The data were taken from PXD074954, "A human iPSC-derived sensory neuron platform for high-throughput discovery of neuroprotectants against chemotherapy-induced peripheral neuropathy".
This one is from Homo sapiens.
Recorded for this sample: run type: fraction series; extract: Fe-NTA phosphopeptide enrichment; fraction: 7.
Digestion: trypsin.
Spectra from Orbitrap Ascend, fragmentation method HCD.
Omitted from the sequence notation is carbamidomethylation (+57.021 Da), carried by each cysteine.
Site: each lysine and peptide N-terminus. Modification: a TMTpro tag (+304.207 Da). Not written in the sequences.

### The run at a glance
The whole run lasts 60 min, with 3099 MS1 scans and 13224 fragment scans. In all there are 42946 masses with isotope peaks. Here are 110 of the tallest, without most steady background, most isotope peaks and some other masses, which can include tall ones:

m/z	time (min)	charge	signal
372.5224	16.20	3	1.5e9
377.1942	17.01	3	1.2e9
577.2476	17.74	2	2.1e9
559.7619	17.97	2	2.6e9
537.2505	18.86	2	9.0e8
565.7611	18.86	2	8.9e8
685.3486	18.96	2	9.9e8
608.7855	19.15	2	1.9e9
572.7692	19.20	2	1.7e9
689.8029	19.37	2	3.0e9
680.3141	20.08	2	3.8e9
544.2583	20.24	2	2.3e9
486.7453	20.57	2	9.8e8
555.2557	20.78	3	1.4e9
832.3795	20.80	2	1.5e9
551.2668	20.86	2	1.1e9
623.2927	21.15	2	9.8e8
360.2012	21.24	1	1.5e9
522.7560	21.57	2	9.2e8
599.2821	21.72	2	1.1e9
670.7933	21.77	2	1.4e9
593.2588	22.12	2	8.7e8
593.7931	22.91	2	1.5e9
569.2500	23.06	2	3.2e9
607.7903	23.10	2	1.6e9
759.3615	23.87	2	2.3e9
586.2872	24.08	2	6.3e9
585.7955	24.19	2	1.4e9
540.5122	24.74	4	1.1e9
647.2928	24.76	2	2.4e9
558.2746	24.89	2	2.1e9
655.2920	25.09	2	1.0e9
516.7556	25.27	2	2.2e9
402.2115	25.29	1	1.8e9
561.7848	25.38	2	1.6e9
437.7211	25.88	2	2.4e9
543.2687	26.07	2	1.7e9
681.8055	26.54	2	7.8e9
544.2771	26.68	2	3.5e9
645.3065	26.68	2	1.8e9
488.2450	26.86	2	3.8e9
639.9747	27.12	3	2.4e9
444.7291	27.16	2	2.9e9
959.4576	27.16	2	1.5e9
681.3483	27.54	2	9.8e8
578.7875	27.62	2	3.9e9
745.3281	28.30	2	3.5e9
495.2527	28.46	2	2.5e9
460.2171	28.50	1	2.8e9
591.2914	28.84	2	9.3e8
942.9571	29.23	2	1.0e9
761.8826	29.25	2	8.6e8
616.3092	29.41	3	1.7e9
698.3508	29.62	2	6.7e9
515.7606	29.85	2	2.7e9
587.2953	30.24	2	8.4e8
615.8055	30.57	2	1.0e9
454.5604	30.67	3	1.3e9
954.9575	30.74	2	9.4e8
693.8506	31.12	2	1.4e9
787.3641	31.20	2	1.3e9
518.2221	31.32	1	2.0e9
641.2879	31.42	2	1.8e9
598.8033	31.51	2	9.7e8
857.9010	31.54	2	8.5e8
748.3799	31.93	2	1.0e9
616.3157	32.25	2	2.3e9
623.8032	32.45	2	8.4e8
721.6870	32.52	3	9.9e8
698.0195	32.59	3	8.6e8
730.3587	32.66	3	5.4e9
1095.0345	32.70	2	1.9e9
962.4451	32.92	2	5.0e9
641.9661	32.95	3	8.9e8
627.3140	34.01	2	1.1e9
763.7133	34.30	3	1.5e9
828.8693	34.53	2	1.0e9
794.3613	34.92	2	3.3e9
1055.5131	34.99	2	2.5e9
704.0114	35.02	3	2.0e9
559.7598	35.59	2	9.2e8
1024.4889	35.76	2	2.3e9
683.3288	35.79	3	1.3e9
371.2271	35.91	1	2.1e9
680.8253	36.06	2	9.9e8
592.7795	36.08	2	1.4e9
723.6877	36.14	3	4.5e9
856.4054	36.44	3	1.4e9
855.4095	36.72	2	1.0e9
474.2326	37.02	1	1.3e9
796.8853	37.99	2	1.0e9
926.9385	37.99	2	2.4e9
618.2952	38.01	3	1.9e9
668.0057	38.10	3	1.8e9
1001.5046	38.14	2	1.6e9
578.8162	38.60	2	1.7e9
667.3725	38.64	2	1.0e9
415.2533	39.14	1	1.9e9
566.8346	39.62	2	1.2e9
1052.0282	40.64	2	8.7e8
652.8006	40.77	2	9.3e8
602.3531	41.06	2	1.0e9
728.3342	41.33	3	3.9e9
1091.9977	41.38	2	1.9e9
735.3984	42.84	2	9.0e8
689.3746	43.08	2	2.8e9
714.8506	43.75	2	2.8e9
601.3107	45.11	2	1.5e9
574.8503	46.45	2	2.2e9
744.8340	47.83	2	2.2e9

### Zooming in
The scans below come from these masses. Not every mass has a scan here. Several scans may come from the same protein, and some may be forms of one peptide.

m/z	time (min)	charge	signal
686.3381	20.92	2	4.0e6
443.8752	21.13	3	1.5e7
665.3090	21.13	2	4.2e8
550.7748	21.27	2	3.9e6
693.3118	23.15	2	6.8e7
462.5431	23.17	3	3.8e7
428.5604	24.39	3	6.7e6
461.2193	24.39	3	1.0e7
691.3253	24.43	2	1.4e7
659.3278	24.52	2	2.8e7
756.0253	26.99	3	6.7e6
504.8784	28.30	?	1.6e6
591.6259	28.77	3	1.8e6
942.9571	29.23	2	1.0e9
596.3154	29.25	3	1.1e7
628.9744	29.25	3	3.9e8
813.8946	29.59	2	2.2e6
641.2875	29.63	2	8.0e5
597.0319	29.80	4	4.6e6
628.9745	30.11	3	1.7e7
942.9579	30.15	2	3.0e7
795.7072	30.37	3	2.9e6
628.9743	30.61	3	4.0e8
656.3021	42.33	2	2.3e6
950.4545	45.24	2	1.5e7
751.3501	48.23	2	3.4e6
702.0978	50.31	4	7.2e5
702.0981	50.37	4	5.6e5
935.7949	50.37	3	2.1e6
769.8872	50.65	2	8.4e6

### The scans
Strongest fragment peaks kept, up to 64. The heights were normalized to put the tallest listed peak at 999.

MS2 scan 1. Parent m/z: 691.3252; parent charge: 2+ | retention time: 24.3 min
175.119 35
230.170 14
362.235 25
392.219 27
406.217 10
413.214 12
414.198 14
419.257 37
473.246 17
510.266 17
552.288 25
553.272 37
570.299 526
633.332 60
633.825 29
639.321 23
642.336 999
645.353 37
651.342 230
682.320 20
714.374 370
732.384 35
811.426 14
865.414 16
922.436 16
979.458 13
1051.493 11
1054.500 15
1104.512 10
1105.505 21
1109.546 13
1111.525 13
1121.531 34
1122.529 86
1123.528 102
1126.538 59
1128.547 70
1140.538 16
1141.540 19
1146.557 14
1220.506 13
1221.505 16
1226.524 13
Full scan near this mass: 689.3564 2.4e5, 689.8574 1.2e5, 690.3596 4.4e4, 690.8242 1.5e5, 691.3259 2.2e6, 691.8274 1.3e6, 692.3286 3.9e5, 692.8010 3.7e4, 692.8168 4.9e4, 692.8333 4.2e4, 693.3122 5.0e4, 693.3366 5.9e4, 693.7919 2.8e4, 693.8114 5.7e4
Match: GGPES(+79.97)PPSNR, secure, 99%
Peak labels:
| m/z | ion |
|---|---|
| 175.119 | y1 |
| 362.235 | b1 |
| 419.257 | b2 |
| 473.246 | y4 |
| 552.288 | y5-18 |
| 553.272 | y5-17 |
| 570.299 | y5 |
| 639.321 | y6-98 |
| 642.336 | parent-98^2+ |
| 645.353 | b4 |
| 682.320 | parent-18^2+ |
| 714.374 | b5-98 |
| 811.426 | b6-98 |
| 865.414 | y8-98 |
| 922.436 | y9-98 |
| 1109.546 | b9-98 |

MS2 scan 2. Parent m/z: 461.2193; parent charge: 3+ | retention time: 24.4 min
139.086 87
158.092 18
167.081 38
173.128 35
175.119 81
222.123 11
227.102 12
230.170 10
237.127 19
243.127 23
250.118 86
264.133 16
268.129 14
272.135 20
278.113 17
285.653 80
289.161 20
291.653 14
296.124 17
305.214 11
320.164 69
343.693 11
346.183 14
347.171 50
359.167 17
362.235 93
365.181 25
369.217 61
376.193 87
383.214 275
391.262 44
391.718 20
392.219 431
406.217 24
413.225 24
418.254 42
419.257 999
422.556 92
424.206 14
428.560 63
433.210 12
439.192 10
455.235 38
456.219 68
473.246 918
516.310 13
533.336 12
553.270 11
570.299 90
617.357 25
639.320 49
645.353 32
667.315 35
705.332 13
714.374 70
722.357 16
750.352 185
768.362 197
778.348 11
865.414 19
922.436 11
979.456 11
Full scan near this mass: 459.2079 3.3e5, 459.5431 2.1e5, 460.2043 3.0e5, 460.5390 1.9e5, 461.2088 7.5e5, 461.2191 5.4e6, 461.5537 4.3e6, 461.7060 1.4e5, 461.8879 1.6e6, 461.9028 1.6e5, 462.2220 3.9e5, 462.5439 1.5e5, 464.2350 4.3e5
Same neutral mass as scan 1, at another charge and at about the same time. Shared peaks include that scan's b1, b2, b4, y1, y4 and y5.
Match: GGPES(+79.97)PPSNR, secure, 99%
Peak labels:
| m/z | ion |
|---|---|
| 158.092 | y1-17 |
| 175.119 | y1 |
| 227.102 | internal PE |
| 237.127 | y4^2+ |
| 272.135 | y2-17 |
| 285.653 | y5^2+ |
| 289.161 | y2 |
| 305.214 | cleaved tag |
| 320.164 | y6-98^2+ |
| 359.167 | y3-17 |
| 362.235 | b1 |
| 376.193 | y3 |
| 391.262 | a2 |
| 419.257 | b2 |
| 428.560 | parent-98^3+ |
| 433.210 | y8-98^2+ |
| 455.235 | y4-18 |
| 456.219 | y4-17 |
| 473.246 | y4 |
| 516.310 | b3 |
| 553.270 | y5-17 |
| 570.299 | y5 |
| 617.357 | a4 |
| 639.320 | y6-98 |
| 645.353 | b4 |
| 714.374 | b5-98 |
| 768.362 | y7-98 |
| 865.414 | y8-98 |
| 922.436 | y9-98 |

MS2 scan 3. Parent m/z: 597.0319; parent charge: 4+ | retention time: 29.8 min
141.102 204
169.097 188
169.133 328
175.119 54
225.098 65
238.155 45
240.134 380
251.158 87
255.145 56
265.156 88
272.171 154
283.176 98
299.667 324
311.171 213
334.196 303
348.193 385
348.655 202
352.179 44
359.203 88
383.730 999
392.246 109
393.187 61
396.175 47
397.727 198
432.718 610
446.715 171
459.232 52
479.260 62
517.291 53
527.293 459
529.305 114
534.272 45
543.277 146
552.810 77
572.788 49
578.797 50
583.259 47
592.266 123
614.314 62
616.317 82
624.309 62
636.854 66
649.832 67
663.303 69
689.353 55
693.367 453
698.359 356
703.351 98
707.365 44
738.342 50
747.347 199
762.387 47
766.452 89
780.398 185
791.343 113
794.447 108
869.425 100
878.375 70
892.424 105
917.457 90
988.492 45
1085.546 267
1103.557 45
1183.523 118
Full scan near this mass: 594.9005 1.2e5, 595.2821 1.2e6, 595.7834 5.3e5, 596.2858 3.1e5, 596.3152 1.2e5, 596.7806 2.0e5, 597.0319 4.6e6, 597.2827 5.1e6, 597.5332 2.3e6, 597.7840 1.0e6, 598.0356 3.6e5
Match: SHS(+79.97)PVPAAAPAHSPS(+79.97)PASPR, secure, 99%
Peak labels:
| m/z | ion |
|---|---|
| 141.102 | internal PA-28 |
| 169.097 | internal PA |
| 175.119 | y1 |
| 225.098 | internal HS |
| 240.134 | internal PAA |
| 255.145 | y2-17 |
| 265.156 | b2^2+ |
| 272.171 | y2 |
| 299.667 | b3-98^2+ |
| 311.171 | internal PAAA |
| 348.193 | b4-98^2+ |
| 348.655 | b3^2+ |
| 359.203 | y3 |
| 392.246 | b1 |
| 393.187 | internal PAHS |
| 396.175 | y7^2+ |
| 397.727 | b5-98^2+ |
| 446.715 | b5^2+ |
| 459.232 | y9-98^2+ |
| 479.260 | internal PAAAPA |
| 517.291 | b8-98^2+ |
| 527.293 | y5 |
| 529.305 | b2 |
| 543.277 | y11-98^2+ |
| 552.810 | b9-98^2+ |
| 578.797 | y12-98^2+ |
| 583.259 | y11-18^2+ |
| 592.266 | y11^2+ |
| 614.314 | y13-98^2+ |
| 636.854 | b11-98^2+ |
| 649.832 | y14-98^2+ |
| 663.303 | y13^2+ |
| 693.367 | y7-98 |
| 698.359 | y15-98^2+ |
| 738.342 | y15-18^2+ |
| 747.347 | y15^2+ |
| 780.398 | y8-98 |
| 791.343 | y7 |
| 794.447 | b5-98 |
| 878.375 | y8 |
| 892.424 | b5 |
| 917.457 | y9-98 |
| 988.492 | y10-98 |
| 1085.546 | y11-98 |
| 1183.523 | y11 |

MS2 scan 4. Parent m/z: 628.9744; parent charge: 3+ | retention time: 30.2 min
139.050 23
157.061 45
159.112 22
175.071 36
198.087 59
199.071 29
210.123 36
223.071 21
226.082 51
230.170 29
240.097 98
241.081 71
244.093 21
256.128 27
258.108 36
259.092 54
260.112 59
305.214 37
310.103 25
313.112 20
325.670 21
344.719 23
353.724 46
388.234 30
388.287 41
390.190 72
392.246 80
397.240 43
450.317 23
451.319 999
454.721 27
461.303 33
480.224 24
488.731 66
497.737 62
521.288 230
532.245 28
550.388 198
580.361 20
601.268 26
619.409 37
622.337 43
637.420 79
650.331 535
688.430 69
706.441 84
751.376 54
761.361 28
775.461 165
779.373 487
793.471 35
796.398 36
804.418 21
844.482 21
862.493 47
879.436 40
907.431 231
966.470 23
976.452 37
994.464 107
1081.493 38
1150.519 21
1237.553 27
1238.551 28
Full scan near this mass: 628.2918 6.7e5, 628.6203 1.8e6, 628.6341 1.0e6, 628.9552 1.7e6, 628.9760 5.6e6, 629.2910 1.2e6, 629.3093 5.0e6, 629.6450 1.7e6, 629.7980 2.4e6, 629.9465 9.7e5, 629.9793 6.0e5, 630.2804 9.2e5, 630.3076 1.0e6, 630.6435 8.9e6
Match: SEEEQSSS(+79.97)SVK, probable, 95%
Peak labels:
| m/z | ion |
|---|---|
| 157.061 | internal SS-18 |
| 175.071 | internal SS |
| 240.097 | internal EQ-18 |
| 241.081 | internal EE-18 |
| 258.108 | internal EQ |
| 259.092 | internal EE |
| 305.214 | cleaved tag |
| 353.724 | y4-98^2+ |
| 392.246 | b1 |
| 397.240 | y5-98^2+ |
| 451.319 | y1 |
| 521.288 | b2 |
| 550.388 | y2 |
| 619.409 | y3-18 |
| 622.337 | a3 |
| 637.420 | y3 |
| 650.331 | b3 |
| 706.441 | y4-98 |
| 751.376 | a4 |
| 761.361 | b4-18 |
| 779.373 | b4 |
| 793.471 | y5-98 |
| 804.418 | y4 |
| 879.436 | a5 |
| 907.431 | b5 |
| 966.470 | a6 |
| 976.452 | b6-18 |
| 994.464 | b6 |
| 1081.493 | b7 |
| 1150.519 | b8-98 |
| 1237.553 | b9-98 |
| 1238.551 | b9-98 M+1 |

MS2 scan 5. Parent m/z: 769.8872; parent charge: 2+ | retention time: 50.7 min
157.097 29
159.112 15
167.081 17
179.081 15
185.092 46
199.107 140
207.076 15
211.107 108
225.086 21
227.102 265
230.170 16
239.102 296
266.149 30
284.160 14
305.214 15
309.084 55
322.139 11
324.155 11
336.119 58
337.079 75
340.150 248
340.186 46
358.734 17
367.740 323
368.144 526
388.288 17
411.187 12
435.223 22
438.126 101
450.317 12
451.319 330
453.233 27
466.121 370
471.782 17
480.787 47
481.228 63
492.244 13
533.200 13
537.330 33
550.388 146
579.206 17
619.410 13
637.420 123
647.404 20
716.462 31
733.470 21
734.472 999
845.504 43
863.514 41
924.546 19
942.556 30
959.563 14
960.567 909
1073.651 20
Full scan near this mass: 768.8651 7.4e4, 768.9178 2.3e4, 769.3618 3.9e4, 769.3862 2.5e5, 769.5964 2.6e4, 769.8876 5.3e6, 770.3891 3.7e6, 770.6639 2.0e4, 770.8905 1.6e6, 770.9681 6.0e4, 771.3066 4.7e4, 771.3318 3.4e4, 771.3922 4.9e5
Match: unassigned

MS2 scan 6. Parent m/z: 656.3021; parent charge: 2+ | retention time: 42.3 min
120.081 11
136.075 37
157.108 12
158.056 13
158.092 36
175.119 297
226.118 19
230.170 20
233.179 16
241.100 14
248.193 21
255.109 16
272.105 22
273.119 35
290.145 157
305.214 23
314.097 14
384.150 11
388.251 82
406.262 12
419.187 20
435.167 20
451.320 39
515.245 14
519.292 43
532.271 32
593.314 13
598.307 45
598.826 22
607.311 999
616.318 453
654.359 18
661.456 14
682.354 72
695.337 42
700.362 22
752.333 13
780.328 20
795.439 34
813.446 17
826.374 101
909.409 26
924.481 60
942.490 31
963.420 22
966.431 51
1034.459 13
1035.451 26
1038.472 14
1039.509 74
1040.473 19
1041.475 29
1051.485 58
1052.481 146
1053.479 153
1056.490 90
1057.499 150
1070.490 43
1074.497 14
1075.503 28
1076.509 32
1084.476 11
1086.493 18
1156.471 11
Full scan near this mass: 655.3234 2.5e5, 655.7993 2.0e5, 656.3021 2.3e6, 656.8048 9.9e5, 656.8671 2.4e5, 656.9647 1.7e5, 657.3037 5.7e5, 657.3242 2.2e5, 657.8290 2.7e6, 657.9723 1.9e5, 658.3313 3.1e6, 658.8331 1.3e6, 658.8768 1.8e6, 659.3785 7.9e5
Match: T(+79.97)MYLEDR, secure, 99%
Peak labels:
| m/z | ion |
|---|---|
| 136.075 | immonium Y |
| 157.108 | y1-18 |
| 158.092 | y1-17 |
| 175.119 | y1 |
| 273.119 | y2-17 |
| 290.145 | y2 |
| 305.214 | cleaved tag |
| 419.187 | y3 |
| 515.245 | y4-17 |
| 519.292 | b2-98 |
| 532.271 | y4 |
| 607.311 | parent-98^2+ |
| 682.354 | b3-98 |
| 695.337 | y5 |
| 752.333 | a3 |
| 780.328 | b3 |
| 795.439 | b4-98 |
| 826.374 | y6 |
| 924.481 | b5-98 |
| 1039.509 | b6-98 |

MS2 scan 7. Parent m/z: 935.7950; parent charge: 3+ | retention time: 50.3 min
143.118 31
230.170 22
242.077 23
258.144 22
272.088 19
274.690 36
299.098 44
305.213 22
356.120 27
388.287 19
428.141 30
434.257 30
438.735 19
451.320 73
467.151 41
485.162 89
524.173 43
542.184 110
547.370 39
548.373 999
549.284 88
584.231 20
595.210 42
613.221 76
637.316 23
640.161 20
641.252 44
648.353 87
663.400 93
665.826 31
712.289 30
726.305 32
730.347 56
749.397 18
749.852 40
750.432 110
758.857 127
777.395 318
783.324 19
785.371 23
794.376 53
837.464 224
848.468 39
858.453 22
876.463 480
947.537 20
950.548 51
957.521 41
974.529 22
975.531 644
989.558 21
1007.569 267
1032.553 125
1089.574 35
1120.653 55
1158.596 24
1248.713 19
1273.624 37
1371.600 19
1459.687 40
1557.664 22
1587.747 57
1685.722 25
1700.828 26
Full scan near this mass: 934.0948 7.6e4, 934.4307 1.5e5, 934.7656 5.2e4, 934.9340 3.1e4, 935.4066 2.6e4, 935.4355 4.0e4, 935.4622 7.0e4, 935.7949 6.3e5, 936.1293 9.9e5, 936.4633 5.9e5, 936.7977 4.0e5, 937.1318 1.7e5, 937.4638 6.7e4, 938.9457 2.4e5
Match: EDVEVVGGS(+79.97)DGEGAIGLSSDPK, secure, 99%
Peak labels:
| m/z | ion |
|---|---|
| 258.144 | internal GLS |
| 274.690 | y2^2+ |
| 305.213 | cleaved tag |
| 434.257 | b1 |
| 451.320 | y1 |
| 548.373 | y2 |
| 549.284 | b2 |
| 648.353 | b3 |
| 663.400 | y3 |
| 749.397 | a4 |
| 750.432 | y4 |
| 777.395 | b4 |
| 837.464 | y5 |
| 848.468 | a5 |
| 858.453 | b5-18 |
| 876.463 | b5 |
| 947.537 | a6 |
| 950.548 | y6 |
| 957.521 | b6-18 |
| 975.531 | b6 |
| 989.558 | y7-18 |
| 1007.569 | y7 |
| 1032.553 | b7 |
| 1089.574 | b8 |
| 1120.653 | y8 |
| 1158.596 | b9-98 |
| 1248.713 | y10 |
| 1273.624 | b10-98 |
| 1371.600 | b10 |
| 1459.687 | b12-98 |
| 1557.664 | b12 |
| 1587.747 | b14-98 |
| 1685.722 | b14 |
| 1700.828 | b15-98 |

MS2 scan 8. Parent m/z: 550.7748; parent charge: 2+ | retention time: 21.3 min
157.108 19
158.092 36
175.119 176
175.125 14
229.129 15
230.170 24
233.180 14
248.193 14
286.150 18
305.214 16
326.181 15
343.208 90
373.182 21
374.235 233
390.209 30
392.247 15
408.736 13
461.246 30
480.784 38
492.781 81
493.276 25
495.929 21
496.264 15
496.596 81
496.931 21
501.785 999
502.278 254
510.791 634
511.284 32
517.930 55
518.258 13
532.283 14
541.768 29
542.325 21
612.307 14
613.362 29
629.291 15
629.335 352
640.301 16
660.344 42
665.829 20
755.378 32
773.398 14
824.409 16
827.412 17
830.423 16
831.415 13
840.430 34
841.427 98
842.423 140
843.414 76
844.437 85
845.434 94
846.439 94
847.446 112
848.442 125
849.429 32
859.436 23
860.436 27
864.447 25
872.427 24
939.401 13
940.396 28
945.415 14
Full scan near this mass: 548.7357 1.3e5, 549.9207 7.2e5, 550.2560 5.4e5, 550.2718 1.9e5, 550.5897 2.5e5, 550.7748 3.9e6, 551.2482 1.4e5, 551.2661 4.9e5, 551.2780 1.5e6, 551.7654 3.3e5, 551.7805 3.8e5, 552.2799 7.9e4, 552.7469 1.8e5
Match: S(+79.97)PAASGAR, secure, 99%
Peak labels:
| m/z | ion |
|---|---|
| 157.108 | y1-18 |
| 158.092 | y1-17 |
| 175.119 | y1 |
| 229.129 | y2-17 |
| 286.150 | y3-17 |
| 305.214 | cleaved tag |
| 373.182 | y4-17 |
| 390.209 | y4 |
| 461.246 | y5 |
| 501.785 | parent-98^2+ |
| 532.283 | y6 |
| 541.768 | parent-18^2+ |
| 542.325 | b3-98 |
| 612.307 | a3 |
| 613.362 | b4-98 |
| 629.335 | y7 |
| 640.301 | b3 |

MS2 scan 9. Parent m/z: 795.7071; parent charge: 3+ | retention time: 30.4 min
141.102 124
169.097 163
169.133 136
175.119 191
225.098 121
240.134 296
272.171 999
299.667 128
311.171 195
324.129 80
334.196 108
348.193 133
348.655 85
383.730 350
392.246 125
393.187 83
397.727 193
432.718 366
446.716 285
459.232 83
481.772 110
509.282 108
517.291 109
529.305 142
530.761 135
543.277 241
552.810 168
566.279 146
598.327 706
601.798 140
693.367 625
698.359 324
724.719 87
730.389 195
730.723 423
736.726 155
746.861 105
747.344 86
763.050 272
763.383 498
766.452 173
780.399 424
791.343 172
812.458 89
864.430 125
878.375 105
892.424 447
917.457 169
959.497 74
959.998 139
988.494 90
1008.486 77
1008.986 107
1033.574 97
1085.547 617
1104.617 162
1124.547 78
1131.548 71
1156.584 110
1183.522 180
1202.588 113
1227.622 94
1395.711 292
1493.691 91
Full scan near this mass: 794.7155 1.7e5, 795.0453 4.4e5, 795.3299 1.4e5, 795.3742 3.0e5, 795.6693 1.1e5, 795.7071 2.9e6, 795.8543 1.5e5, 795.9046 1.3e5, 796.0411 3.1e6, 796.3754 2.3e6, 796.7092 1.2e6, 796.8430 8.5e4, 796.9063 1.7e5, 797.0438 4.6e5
Same neutral mass as scan 3, at another charge. A modification may sit on another residue here, which would move the fragments between the two sites. The peaks in common include that scan's b5, b5^2+, y1, y2, y7, y8, y11 and y15^2+.
Match: SHS(+79.97)PVPAAAPAHSPSPAS(+79.97)PR, probable, 95%
Peak labels:
| m/z | ion |
|---|---|
| 141.102 | internal PA-28 |
| 169.097 | internal PA |
| 175.119 | y1 |
| 225.098 | internal HS |
| 240.134 | internal PAA |
| 272.171 | y2 |
| 299.667 | b3-98^2+ |
| 311.171 | internal PAAA |
| 348.193 | b4-98^2+ |
| 348.655 | b3^2+ |
| 392.246 | b1 |
| 393.187 | internal PAHS |
| 397.727 | b5-98^2+ |
| 446.716 | b5^2+ |
| 459.232 | y9-98^2+ |
| 481.772 | b7-98^2+ |
| 509.282 | y5-98 |
| 517.291 | b8-98^2+ |
| 529.305 | b2 |
| 530.761 | b7^2+ |
| 543.277 | y11-98^2+ |
| 552.810 | b9-98^2+ |
| 566.279 | b8^2+ |
| 598.327 | b3-98 |
| 601.798 | b9^2+ |
| 693.367 | y7-98 |
| 698.359 | y15-98^2+ |
| 747.344 | y15^2+ |
| 763.050 | parent-98^3+ |
| 763.383 | parent-98^3+ M+1 |
| 780.399 | y8-98 |
| 791.343 | y7 |
| 864.430 | a5 |
| 878.375 | y8 |
| 892.424 | b5 |
| 917.457 | y9-98 |
| 988.494 | y10-98 |
| 1008.486 | b18-98^2+ |
| 1008.986 | b18-98^2+ M+1 |
| 1033.574 | b8-98 |
| 1085.547 | y11-98 |
| 1104.617 | b9-98 |
| 1131.548 | b8 |
| 1156.584 | y12-98 |
| 1183.522 | y11 |
| 1202.588 | b9 |
| 1227.622 | y13-98 |
| 1395.711 | y15-98 |
| 1493.691 | y15 |

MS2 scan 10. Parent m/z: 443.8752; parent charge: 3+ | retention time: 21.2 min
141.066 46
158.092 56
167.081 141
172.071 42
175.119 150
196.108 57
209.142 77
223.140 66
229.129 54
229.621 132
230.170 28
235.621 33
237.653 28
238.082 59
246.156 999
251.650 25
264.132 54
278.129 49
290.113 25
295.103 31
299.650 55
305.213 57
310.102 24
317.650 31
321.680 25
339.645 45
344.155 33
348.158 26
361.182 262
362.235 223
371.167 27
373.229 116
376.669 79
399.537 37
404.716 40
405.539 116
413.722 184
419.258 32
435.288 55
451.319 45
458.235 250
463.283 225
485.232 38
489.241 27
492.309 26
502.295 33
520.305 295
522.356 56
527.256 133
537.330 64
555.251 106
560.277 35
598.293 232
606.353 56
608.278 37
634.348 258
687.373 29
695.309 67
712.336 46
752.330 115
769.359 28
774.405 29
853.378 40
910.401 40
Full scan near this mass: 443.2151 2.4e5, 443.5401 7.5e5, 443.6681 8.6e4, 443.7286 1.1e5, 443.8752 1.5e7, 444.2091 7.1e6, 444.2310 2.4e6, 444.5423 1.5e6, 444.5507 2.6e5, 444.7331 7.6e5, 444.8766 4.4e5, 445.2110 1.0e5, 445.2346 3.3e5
Match: GTGNAS(+79.97)PDAR, secure, 99%
Peak labels:
| m/z | ion |
|---|---|
| 158.092 | y1-17 |
| 172.071 | internal GN |
| 175.119 | y1 |
| 229.129 | y2-17 |
| 229.621 | y4^2+ |
| 246.156 | y2 |
| 264.132 | y5-98^2+ |
| 299.650 | y6-98^2+ |
| 305.213 | cleaved tag |
| 344.155 | y3-17 |
| 361.182 | y3 |
| 362.235 | b1 |
| 435.288 | a2 |
| 458.235 | y4 |
| 463.283 | b2 |
| 492.309 | a3 |
| 502.295 | b3-18 |
| 520.305 | b3 |
| 527.256 | y5-98 |
| 598.293 | y6-98 |
| 606.353 | a4 |
| 634.348 | b4 |
| 687.373 | b5-18 |
| 712.336 | y7-98 |
| 769.359 | y8-98 |
| 774.405 | b6-98 |

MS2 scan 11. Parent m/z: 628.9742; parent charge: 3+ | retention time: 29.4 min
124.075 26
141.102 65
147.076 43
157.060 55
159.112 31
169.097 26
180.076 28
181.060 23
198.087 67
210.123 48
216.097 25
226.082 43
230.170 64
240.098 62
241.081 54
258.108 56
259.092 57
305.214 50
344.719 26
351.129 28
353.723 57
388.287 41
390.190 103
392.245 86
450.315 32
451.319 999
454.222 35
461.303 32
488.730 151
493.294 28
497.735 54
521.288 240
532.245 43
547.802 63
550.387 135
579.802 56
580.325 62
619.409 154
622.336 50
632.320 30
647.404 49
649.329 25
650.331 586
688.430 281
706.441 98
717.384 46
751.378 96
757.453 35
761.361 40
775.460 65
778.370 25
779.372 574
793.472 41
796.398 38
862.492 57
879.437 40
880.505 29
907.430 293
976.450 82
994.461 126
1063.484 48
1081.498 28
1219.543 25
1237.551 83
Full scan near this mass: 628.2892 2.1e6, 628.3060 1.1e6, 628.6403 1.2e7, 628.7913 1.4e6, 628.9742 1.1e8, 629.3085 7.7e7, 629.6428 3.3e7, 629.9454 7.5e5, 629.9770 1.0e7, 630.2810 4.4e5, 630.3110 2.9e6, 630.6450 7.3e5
The same precursor as scan 4. A modification may sit on another residue here, which would move the fragments between the two sites. Recurring here: scan 4's b2, b3, b4, b5, b6, b7, y1 and y2.
Match: SEEEQSSSS(+79.97)VK, secure, 98%
Peak labels:
| m/z | ion |
|---|---|
| 198.087 | internal QS-18 |
| 216.097 | internal QS |
| 240.098 | internal EQ-18 |
| 241.081 | internal EE-18 |
| 258.108 | internal EQ |
| 259.092 | internal EE |
| 305.214 | cleaved tag |
| 353.723 | y4-98^2+ |
| 392.245 | b1 |
| 451.319 | y1 |
| 493.294 | a2 |
| 521.288 | b2 |
| 550.387 | y2 |
| 619.409 | y3-98 |
| 622.336 | a3 |
| 632.320 | b3-18 |
| 650.331 | b3 |
| 706.441 | y4-98 |
| 717.384 | y3 |
| 751.378 | a4 |
| 761.361 | b4-18 |
| 779.372 | b4 |
| 793.472 | y5-98 |
| 879.437 | a5 |
| 880.505 | y6-98 |
| 907.430 | b5 |
| 976.450 | b6-18 |
| 994.461 | b6 |
| 1063.484 | b7-18 |
| 1081.498 | b7 |
| 1237.551 | b9-98 |

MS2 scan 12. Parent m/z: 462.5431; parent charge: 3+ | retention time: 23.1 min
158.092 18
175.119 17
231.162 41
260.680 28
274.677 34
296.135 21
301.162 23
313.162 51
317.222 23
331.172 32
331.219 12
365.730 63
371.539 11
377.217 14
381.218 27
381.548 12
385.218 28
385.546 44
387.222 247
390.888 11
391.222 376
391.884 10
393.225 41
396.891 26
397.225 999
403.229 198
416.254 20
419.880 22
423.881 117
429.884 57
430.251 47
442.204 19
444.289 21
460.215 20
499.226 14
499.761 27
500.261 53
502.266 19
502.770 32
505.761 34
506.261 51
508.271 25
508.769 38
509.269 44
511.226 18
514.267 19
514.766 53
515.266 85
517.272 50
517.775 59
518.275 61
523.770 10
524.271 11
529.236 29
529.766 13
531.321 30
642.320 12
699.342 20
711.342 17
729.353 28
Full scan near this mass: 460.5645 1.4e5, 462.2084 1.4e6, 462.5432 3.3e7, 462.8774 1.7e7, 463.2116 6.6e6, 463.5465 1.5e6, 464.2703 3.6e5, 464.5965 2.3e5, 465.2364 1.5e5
Match: RSIS(+79.97)ESS(+79.97)R, uncertain, 50%; alternatively RSIS(+79.97)ES(+79.97)SR, outside chance, 35%
Too few site-determining ions to place the modification firmly.
Peak labels (best match):
| m/z | ion |
|---|---|
| 158.092 | y1-17 |
| 175.119 | y1 |
| 231.162 | b1^2+ |
| 274.677 | b2^2+ |
| 331.172 | y3-98 |
| 331.219 | b3^2+ |
| 365.730 | b4-98^2+ |
| 429.884 | parent-98^3+ |
| 430.251 | b5-98^2+ |
| 460.215 | y4-98 |
| 531.321 | b2-17 |

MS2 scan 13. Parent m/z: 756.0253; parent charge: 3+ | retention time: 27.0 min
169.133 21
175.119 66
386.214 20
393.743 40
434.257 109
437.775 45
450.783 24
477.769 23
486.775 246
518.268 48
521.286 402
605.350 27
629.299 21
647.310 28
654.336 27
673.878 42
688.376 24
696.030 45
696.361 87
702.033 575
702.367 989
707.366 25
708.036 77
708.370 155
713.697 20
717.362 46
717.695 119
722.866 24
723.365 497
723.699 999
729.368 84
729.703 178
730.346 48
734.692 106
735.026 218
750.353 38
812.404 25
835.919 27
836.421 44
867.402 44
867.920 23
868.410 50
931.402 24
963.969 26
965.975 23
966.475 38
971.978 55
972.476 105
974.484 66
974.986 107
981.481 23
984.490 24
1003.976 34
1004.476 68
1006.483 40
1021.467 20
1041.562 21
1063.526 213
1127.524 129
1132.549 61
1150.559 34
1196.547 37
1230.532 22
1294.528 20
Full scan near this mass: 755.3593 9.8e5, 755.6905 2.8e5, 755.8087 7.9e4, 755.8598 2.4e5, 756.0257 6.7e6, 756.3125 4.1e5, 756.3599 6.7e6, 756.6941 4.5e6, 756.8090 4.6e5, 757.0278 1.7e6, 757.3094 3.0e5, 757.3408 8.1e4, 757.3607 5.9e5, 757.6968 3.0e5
Match: EPVRADS(+79.97)PVHM(+15.99)EQQSR, secure, 99%
Peak labels:
| m/z | ion |
|---|---|
| 175.119 | y1 |
| 393.743 | b4^2+ |
| 434.257 | b1 |
| 477.769 | b6-18^2+ |
| 486.775 | b6^2+ |
| 518.268 | y4 |
| 521.286 | b7-98^2+ |
| 629.299 | y5-18 |
| 647.310 | y5 |
| 723.365 | parent-98^3+ |
| 723.699 | parent-98^3+ M+1 |
| 730.346 | y6-64 |
| 734.692 | parent-64^3+ |
| 735.026 | parent-64^3+ M+1 |
| 750.353 | parent-17^3+ |
| 867.402 | y7-64 |
| 867.920 | y15-98^2+ |
| 931.402 | y7 |
| 966.475 | y8-64 |
| 1041.562 | b7-98 |
| 1063.526 | y9-64 |
| 1127.524 | y9 |
| 1196.547 | y10-98 |
| 1230.532 | y10-64 |
| 1294.528 | y10 |

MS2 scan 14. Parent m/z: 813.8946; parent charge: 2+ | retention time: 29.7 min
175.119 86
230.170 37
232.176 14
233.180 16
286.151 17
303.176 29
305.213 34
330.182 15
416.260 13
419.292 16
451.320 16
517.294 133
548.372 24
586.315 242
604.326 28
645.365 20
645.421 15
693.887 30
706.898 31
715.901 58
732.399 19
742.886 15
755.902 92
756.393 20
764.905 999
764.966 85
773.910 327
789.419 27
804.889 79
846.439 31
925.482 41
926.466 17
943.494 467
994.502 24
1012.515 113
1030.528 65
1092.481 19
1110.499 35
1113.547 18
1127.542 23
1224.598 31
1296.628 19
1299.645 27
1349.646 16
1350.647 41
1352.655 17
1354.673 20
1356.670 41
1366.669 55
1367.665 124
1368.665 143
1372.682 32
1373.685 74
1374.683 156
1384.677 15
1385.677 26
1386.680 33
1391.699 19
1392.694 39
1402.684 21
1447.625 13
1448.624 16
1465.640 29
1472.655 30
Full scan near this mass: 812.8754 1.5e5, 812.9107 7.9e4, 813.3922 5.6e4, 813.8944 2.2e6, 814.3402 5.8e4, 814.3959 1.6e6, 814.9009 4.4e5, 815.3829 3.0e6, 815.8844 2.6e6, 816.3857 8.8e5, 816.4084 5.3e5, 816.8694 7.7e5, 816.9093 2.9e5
Match: PDS(+79.97)PGGSTQIQR, secure, 99%
Peak labels:
| m/z | ion |
|---|---|
| 175.119 | y1 |
| 286.151 | y2-17 |
| 303.176 | y2 |
| 305.213 | cleaved tag |
| 416.260 | y3 |
| 517.294 | b2 |
| 586.315 | b3-98 |
| 645.365 | y5 |
| 732.399 | y6 |
| 764.905 | parent-98^2+ |
| 789.419 | y7 |
| 804.889 | parent-18^2+ |
| 846.439 | y8 |
| 925.482 | y9-18 |
| 926.466 | y9-17 |
| 943.494 | y9 |
| 1012.515 | y10-98 |
| 1092.481 | y10-18 |
| 1110.499 | y10 |
| 1113.547 | b9-98 |
| 1127.542 | y11-98 |

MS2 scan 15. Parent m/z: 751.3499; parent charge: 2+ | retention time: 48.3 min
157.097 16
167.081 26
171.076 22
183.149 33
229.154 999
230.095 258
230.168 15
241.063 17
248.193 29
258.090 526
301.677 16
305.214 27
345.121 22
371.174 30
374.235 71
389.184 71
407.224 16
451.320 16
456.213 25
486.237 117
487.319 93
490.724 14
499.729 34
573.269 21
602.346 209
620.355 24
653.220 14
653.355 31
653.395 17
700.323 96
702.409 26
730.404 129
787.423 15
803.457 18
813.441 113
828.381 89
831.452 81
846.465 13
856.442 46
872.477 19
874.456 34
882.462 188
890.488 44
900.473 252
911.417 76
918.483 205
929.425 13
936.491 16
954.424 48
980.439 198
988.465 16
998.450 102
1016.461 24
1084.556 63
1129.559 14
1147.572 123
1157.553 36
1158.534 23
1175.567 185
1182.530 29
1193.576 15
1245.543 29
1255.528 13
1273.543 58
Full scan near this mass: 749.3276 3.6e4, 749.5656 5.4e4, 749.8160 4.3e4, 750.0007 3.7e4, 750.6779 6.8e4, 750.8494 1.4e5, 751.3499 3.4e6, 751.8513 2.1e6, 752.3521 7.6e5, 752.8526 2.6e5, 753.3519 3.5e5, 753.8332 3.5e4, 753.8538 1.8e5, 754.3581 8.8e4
Match: S(+79.97)LDQTSPCPL, secure, 99%
Peak labels:
| m/z | ion |
|---|---|
| 229.154 | y2 |
| 230.095 | internal PC-28 |
| 258.090 | internal PC |
| 305.214 | cleaved tag |
| 345.121 | internal SPC |
| 371.174 | y3-18 |
| 389.184 | y3 |
| 486.237 | y4 |
| 487.319 | b2-98 |
| 573.269 | y5 |
| 602.346 | b3-98 |
| 700.323 | b3 |
| 730.404 | b4-98 |
| 828.381 | b4 |
| 831.452 | b5-98 |
| 911.417 | b5-18 |
| 918.483 | b6-98 |
| 929.425 | b5 |
| 988.465 | a6 |
| 998.450 | b6-18 |
| 1016.461 | b6 |
| 1175.567 | b8-98 |
| 1245.543 | a8 |
| 1255.528 | b8-18 |
| 1273.543 | b8 |

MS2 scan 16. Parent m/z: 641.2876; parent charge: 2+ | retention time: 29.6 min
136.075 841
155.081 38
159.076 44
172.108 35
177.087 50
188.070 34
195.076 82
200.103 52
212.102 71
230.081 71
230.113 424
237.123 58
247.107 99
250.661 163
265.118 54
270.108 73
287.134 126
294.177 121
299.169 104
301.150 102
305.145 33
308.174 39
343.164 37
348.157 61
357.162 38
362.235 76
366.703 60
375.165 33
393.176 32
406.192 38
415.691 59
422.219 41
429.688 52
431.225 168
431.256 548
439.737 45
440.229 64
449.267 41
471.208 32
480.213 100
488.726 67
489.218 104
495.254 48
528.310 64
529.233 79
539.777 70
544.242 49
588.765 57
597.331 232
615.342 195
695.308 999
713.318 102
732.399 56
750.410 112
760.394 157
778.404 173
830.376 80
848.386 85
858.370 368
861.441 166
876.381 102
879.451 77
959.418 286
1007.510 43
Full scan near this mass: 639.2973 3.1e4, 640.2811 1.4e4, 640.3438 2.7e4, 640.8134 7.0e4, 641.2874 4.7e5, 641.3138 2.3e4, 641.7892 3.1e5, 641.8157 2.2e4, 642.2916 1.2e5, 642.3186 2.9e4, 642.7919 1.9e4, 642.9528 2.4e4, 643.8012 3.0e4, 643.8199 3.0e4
Match: GS(+79.97)PSYTQAS, secure, 99%
Peak labels:
| m/z | ion |
|---|---|
| 136.075 | immonium Y |
| 159.076 | y2-18 |
| 172.108 | internal QA-28 |
| 177.087 | y2 |
| 200.103 | internal QA |
| 212.102 | internal TQ-18 |
| 230.113 | internal TQ |
| 237.123 | internal YT-28 |
| 247.107 | internal YT-18 |
| 265.118 | internal YT |
| 287.134 | y3-18 |
| 301.150 | internal TQA |
| 305.145 | y3 |
| 348.157 | internal PSY |
| 362.235 | b1 |
| 375.165 | internal YTQ-18 |
| 393.176 | internal YTQ |
| 406.192 | y4 |
| 431.256 | b2-98 |
| 528.310 | b3-98 |
| 529.233 | b2 |
| 615.342 | b4-98 |
| 695.308 | b4-18 |
| 713.318 | b4 |
| 778.404 | b5-98 |
| 848.386 | a5 |
| 858.370 | b5-18 |
| 876.381 | b5 |
| 879.451 | b6-98 |
| 959.418 | b6-18 |
| 1007.510 | b7-98 |

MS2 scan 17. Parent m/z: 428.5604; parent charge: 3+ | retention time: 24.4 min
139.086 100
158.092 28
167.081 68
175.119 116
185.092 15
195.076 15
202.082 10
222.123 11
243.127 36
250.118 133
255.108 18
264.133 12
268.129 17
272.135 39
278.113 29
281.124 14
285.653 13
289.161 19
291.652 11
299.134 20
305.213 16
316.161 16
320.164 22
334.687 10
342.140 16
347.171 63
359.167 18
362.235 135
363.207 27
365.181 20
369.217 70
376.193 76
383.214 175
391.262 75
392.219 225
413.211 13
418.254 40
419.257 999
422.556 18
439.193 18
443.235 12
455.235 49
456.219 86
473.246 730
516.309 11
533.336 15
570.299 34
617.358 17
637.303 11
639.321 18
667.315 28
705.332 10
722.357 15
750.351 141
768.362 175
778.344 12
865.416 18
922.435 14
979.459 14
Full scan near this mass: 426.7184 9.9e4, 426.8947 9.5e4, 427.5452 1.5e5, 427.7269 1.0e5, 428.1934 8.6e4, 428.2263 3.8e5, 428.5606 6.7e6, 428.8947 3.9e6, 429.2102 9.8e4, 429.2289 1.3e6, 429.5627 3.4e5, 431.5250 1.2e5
Relative to scan 1, this peptide measures about 97.98 Da lighter. Recurring here: scan 1's b1, b2, y1, y4 and y5.
Match: GGPES(-18.01)PPSNR, probable, 90%
Peak labels:
| m/z | ion |
|---|---|
| 139.086 | internal S(-18.01)P-28 |
| 158.092 | y1-17 |
| 167.081 | internal S(-18.01)P |
| 175.119 | y1 |
| 185.092 | internal PS |
| 202.082 | internal SN |
| 264.133 | internal S(-18.01)PP |
| 272.135 | y2-17 |
| 281.124 | internal PSN-18 |
| 285.653 | y5^2+ |
| 289.161 | y2 |
| 299.134 | internal PSN |
| 305.213 | cleaved tag |
| 320.164 | y6^2+ |
| 359.167 | y3-17 |
| 362.235 | b1 |
| 376.193 | y3 |
| 391.262 | a2 |
| 419.257 | b2 |
| 422.556 | parent-18^3+ |
| 455.235 | y4-18 |
| 456.219 | y4-17 |
| 473.246 | y4 |
| 516.309 | b3 |
| 570.299 | y5 |
| 639.321 | y6 |
| 750.351 | y7-18 |
| 768.362 | y7 |
| 865.416 | y8 |
| 922.435 | y9 |

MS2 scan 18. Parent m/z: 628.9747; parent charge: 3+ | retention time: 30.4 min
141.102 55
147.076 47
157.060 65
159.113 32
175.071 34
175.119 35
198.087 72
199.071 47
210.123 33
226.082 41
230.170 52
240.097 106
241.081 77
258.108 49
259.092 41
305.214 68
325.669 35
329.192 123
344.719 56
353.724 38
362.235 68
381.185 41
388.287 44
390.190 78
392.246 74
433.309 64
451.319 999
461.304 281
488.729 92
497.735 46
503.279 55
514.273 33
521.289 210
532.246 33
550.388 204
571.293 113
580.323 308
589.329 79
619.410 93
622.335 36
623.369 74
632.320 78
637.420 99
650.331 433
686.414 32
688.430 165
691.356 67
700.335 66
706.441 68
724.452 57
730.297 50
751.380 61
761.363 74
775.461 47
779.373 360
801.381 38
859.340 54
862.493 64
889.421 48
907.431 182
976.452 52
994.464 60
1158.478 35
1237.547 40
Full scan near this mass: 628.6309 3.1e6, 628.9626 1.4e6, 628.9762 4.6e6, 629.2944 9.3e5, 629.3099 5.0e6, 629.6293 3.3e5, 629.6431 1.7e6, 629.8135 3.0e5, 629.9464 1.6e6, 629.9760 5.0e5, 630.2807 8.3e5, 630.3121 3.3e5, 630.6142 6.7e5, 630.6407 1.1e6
The same precursor as scan 4 and at about the same time. A modification may sit on another residue here, which would move the fragments between the two sites. Shared peaks include scan 4's b2, b3, b4, b5, b6, y1, y2 and y3.
Match: SEEEQSS(+79.97)SSVK, favoured, 65%; alternatively SEEEQSSS(+79.97)SVK, outside chance, 15%; alternatively SEEEQS(+79.97)SSSVK, outside chance, 10%
Too few site-determining ions to place the modification firmly.
Peak labels (best match):
| m/z | ion |
|---|---|
| 147.076 | internal SS-28 |
| 157.060 | internal SS-18 |
| 175.071 | internal SS |
| 240.097 | internal EQ-18 |
| 241.081 | internal EE-18 |
| 258.108 | internal EQ |
| 259.092 | internal EE |
| 305.214 | cleaved tag |
| 353.724 | y4-18^2+ |
| 392.246 | b1 |
| 433.309 | y1-18 |
| 451.319 | y1 |
| 503.279 | b2-18 |
| 521.289 | b2 |
| 550.388 | y2 |
| 619.410 | y3-18 |
| 622.335 | a3 |
| 632.320 | b3-18 |
| 637.420 | y3 |
| 650.331 | b3 |
| 706.441 | y4-18 |
| 724.452 | y4 |
| 751.380 | a4 |
| 761.363 | b4-18 |
| 779.373 | b4 |
| 889.421 | b5-18 |
| 907.431 | b5 |
| 976.452 | b6-18 |
| 994.464 | b6 |
| 1237.547 | b9-98 |

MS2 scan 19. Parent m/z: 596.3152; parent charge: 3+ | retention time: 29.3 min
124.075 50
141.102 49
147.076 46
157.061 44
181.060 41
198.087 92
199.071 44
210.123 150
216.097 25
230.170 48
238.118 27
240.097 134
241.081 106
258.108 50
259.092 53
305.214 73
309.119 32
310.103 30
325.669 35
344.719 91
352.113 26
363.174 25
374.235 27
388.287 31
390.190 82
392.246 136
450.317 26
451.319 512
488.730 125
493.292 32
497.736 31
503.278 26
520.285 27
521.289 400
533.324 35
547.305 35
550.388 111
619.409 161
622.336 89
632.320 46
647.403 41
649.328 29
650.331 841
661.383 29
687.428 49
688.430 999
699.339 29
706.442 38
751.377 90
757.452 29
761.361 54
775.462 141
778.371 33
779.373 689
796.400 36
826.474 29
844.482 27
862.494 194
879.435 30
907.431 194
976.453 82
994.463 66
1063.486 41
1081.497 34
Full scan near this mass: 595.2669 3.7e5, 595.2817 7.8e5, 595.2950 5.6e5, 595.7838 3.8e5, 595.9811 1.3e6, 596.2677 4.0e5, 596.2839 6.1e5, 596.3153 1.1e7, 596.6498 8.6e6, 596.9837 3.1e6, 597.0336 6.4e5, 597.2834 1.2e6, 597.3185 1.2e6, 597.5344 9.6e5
Relative to scan 11, this peptide measures about 97.98 Da lighter. Recurring here: scan 11's b2, b3, b4, b5, b6, b7, y1 and y2. Shifted by that mass: that scan's y3 to 619.409.
Match: SEEEQSSSS(-18.01)VK, probable, 85%; alternatively anything else, outside chance, 15%
Peak labels:
| m/z | ion |
|---|---|
| 157.061 | internal SS(-18.01) |
| 198.087 | internal QS-18 |
| 216.097 | internal QS |
| 240.097 | internal EQ-18 |
| 241.081 | internal EE-18 |
| 258.108 | internal EQ |
| 259.092 | internal EE |
| 305.214 | cleaved tag |
| 344.719 | y4-18^2+ |
| 392.246 | b1 |
| 451.319 | y1 |
| 493.292 | a2 |
| 503.278 | b2-18 |
| 521.289 | b2 |
| 550.388 | y2 |
| 619.409 | y3 |
| 622.336 | a3 |
| 632.320 | b3-18 |
| 650.331 | b3 |
| 688.430 | y4-18 |
| 706.442 | y4 |
| 751.377 | a4 |
| 761.361 | b4-18 |
| 775.462 | y5-18 |
| 779.373 | b4 |
| 862.494 | y6-18 |
| 879.435 | a5 |
| 907.431 | b5 |
| 976.453 | b6-18 |
| 994.463 | b6 |
| 1063.486 | b7-18 |
| 1081.497 | b7 |

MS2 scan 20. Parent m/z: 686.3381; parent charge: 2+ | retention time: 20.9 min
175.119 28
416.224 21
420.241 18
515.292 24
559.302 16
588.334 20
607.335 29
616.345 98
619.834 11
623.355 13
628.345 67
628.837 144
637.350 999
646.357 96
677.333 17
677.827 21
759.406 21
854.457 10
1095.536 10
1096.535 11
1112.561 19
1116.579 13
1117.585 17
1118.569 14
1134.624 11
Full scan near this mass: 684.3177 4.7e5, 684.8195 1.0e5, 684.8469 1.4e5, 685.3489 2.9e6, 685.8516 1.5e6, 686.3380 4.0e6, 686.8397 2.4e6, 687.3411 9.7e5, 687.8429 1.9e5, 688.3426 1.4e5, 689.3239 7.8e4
Match: DRNS(+79.97)VGPSR, secure, 99%
Peak labels:
| m/z | ion |
|---|---|
| 175.119 | y1 |
| 416.224 | y4 |
| 420.241 | b1 |
| 515.292 | y5 |
| 637.350 | parent-98^2+ |
| 677.333 | parent-18^2+ |
| 677.827 | parent-17^2+ |
| 759.406 | b4-98 |
| 854.457 | y8-98 |

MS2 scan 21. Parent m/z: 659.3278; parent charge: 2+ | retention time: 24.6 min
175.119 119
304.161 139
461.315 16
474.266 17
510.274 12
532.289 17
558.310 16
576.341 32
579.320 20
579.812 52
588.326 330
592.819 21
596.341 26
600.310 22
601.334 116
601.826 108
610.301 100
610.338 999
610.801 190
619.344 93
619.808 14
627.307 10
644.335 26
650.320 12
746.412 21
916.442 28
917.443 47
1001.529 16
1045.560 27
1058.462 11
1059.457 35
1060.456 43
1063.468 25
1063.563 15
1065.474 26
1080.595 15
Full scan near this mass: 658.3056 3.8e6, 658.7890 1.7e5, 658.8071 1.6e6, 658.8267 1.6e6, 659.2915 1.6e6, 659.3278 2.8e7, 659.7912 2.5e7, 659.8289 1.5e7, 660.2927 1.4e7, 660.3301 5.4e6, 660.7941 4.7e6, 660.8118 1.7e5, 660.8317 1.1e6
Match: RDTS(+79.97)GLER, favoured, 65%; alternatively RDT(+79.97)SGLER, outside chance, 30%
Too few site-determining ions to place the modification firmly.
Peak labels (best match):
| m/z | ion |
|---|---|
| 175.119 | y1 |
| 304.161 | y2 |
| 461.315 | b1 |
| 474.266 | y4 |
| 576.341 | b2 |
| 610.338 | parent-98^2+ |
| 644.335 | y6-98 |
| 650.320 | parent-18^2+ |
| 746.412 | b4-98 |
| 1045.560 | b7-98 |

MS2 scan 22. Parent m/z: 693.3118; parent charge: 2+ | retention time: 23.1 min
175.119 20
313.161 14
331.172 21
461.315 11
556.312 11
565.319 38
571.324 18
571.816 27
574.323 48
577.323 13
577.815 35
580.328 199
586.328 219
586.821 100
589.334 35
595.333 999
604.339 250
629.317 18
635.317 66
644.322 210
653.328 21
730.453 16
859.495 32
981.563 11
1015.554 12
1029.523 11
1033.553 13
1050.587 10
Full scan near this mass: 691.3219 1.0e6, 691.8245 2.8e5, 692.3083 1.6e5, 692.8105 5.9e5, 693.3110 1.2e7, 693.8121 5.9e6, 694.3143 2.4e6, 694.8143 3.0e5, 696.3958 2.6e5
Match: RS(+79.97)ISES(+79.97)SR, outside chance, 25%; alternatively RS(+79.97)ISESS(+79.97)R, outside chance, 25%; alternatively RSIS(+79.97)ES(+79.97)SR, outside chance, 20%; alternatively RSIS(+79.97)ESS(+79.97)R, outside chance, 15%
Too few site-determining ions to place the modification firmly.
Peak labels (best match):
| m/z | ion |
|---|---|
| 175.119 | y1 |
| 331.172 | y3-98 |
| 461.315 | b1 |
| 644.322 | parent-98^2+ |
| 730.453 | b4-98 |
| 859.495 | b5-98 |

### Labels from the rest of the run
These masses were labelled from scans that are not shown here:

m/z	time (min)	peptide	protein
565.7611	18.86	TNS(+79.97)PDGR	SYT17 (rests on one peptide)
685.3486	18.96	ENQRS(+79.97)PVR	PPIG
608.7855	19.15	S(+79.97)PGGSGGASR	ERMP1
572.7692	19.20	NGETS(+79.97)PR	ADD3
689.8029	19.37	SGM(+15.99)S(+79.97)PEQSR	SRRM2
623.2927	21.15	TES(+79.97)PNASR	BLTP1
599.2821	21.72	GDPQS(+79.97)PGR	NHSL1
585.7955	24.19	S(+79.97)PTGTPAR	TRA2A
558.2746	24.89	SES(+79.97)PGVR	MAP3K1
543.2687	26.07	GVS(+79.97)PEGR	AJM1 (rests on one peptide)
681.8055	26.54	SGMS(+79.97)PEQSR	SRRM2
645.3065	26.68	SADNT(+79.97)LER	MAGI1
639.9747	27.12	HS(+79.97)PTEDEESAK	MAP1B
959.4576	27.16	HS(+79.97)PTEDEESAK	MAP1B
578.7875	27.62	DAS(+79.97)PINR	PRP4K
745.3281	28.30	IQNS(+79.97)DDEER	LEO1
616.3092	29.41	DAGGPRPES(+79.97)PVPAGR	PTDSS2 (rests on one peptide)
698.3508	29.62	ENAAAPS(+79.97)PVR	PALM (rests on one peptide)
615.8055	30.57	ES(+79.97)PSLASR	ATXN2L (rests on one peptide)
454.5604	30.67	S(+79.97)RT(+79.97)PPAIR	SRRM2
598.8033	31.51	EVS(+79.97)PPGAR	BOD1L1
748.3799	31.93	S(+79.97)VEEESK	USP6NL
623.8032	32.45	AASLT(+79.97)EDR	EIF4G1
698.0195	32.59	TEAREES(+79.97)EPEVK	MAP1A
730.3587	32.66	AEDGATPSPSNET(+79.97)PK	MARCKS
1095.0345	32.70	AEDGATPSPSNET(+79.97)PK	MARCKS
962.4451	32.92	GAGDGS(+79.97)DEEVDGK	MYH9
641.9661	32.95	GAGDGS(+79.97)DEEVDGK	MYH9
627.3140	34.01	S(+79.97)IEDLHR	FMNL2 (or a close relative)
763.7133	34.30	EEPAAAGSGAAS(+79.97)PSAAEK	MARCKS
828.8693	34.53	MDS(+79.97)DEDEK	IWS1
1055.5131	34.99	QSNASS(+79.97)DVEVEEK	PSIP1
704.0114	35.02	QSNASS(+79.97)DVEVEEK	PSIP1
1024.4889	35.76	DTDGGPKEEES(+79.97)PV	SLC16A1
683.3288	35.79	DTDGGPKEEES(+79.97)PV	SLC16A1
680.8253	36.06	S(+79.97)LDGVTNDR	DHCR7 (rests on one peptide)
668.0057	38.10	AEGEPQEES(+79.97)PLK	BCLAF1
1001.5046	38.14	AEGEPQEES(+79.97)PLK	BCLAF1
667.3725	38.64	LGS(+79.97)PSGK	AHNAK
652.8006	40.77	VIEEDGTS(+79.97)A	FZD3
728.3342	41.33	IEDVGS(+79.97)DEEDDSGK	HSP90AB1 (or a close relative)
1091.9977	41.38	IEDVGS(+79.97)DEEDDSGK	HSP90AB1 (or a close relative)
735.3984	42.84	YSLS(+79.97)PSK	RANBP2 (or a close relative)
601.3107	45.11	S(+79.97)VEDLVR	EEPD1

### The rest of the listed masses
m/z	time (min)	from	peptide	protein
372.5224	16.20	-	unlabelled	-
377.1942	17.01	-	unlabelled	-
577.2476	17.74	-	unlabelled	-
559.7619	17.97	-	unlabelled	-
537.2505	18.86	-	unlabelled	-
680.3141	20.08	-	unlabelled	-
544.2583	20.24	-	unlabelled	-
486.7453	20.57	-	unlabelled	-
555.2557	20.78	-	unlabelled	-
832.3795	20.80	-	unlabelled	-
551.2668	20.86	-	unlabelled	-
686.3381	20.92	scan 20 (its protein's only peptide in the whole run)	DRNS(+79.97)VGPSR	DNAJB4 (rests on one peptide)
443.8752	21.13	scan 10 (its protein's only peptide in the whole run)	GTGNAS(+79.97)PDAR	UNC13B (rests on one peptide)
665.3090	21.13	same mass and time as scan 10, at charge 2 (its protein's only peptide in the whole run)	GTGNAS(+79.97)PDAR	UNC13B (rests on one peptide)
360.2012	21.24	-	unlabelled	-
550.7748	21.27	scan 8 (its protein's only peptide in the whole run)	S(+79.97)PAASGAR	SURF6 (rests on one peptide)
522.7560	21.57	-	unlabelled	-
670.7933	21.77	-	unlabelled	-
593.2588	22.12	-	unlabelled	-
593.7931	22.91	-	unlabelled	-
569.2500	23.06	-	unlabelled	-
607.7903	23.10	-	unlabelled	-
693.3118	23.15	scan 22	RS(+79.97)ISES(+79.97)SR (site uncertain)	PNN
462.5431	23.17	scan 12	RSIS(+79.97)ESS(+79.97)R (site uncertain)	PNN
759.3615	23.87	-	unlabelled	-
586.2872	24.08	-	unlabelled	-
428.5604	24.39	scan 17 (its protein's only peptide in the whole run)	GGPES(-18.01)PPSNR	SYDE1 (rests on one peptide)
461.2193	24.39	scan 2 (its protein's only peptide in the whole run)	GGPES(+79.97)PPSNR	SYDE1 (rests on one peptide)
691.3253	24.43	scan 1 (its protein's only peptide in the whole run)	GGPES(+79.97)PPSNR	SYDE1 (rests on one peptide)
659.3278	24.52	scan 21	RDTS(+79.97)GLER (site uncertain)	PNN
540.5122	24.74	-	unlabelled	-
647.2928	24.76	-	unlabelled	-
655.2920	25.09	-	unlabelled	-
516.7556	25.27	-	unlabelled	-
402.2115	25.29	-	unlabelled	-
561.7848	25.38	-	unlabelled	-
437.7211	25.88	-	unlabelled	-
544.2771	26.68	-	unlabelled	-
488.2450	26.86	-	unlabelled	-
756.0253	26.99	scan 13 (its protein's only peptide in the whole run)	EPVRADS(+79.97)PVHM(+15.99)EQQSR	MED26 (rests on one peptide)
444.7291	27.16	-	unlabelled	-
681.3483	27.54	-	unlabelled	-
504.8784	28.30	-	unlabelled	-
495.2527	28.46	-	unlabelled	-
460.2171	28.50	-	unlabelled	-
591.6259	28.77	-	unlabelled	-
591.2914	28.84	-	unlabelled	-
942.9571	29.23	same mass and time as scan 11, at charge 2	SEEEQSSSS(+79.97)VK	HNRNPC
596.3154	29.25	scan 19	SEEEQSSSS(-18.01)VK	HNRNPC
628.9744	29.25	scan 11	SEEEQSSSS(+79.97)VK	HNRNPC
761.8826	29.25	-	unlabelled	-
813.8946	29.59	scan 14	PDS(+79.97)PGGSTQIQR	MYO9B
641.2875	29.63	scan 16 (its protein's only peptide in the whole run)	GS(+79.97)PSYTQAS	TRPS1 (rests on one peptide)
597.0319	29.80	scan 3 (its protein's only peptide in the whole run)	SHS(+79.97)PVPAAAPAHSPS(+79.97)PASPR	KIF26B (rests on one peptide)
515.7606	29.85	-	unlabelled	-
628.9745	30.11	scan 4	SEEEQSSS(+79.97)SVK	HNRNPC
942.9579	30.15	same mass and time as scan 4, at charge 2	SEEEQSSS(+79.97)SVK	HNRNPC
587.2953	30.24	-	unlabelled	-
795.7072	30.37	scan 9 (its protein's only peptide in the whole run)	SHS(+79.97)PVPAAAPAHSPSPAS(+79.97)PR	KIF26B (rests on one peptide)
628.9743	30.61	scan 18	SEEEQSS(+79.97)SSVK (site uncertain)	HNRNPC
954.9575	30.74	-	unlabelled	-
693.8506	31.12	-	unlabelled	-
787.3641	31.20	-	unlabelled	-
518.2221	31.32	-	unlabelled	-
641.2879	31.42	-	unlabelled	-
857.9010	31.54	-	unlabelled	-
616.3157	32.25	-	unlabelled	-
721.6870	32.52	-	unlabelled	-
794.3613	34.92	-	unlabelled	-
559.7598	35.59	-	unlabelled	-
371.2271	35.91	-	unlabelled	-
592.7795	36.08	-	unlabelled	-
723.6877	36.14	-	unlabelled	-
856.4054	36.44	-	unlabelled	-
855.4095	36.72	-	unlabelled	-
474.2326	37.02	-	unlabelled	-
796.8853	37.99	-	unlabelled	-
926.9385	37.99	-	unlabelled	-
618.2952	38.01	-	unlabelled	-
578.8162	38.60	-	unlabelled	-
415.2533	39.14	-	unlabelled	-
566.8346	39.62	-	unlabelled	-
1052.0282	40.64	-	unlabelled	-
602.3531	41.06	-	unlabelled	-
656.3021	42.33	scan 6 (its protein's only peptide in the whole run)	T(+79.97)MYLEDR	RAB6A (or a close relative) (rests on one peptide)
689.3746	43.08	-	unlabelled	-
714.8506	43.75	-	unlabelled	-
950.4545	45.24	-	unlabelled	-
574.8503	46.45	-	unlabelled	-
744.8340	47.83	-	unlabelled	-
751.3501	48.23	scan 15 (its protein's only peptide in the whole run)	S(+79.97)LDQTSPCPL	DNMBP (rests on one peptide)
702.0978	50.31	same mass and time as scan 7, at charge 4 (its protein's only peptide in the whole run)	EDVEVVGGS(+79.97)DGEGAIGLSSDPK	CDC26 (rests on one peptide)
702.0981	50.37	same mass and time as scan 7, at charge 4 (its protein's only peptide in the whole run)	EDVEVVGGS(+79.97)DGEGAIGLSSDPK	CDC26 (rests on one peptide)
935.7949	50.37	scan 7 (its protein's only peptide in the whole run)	EDVEVVGGS(+79.97)DGEGAIGLSSDPK	CDC26 (rests on one peptide)
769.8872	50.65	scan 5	unlabelled	-

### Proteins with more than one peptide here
- Scans 12, 21 and 22: 2 peptides of Pinin (PNN, Q9H307). These scans cover residues 655-662 and 689-696 of its 717 residues.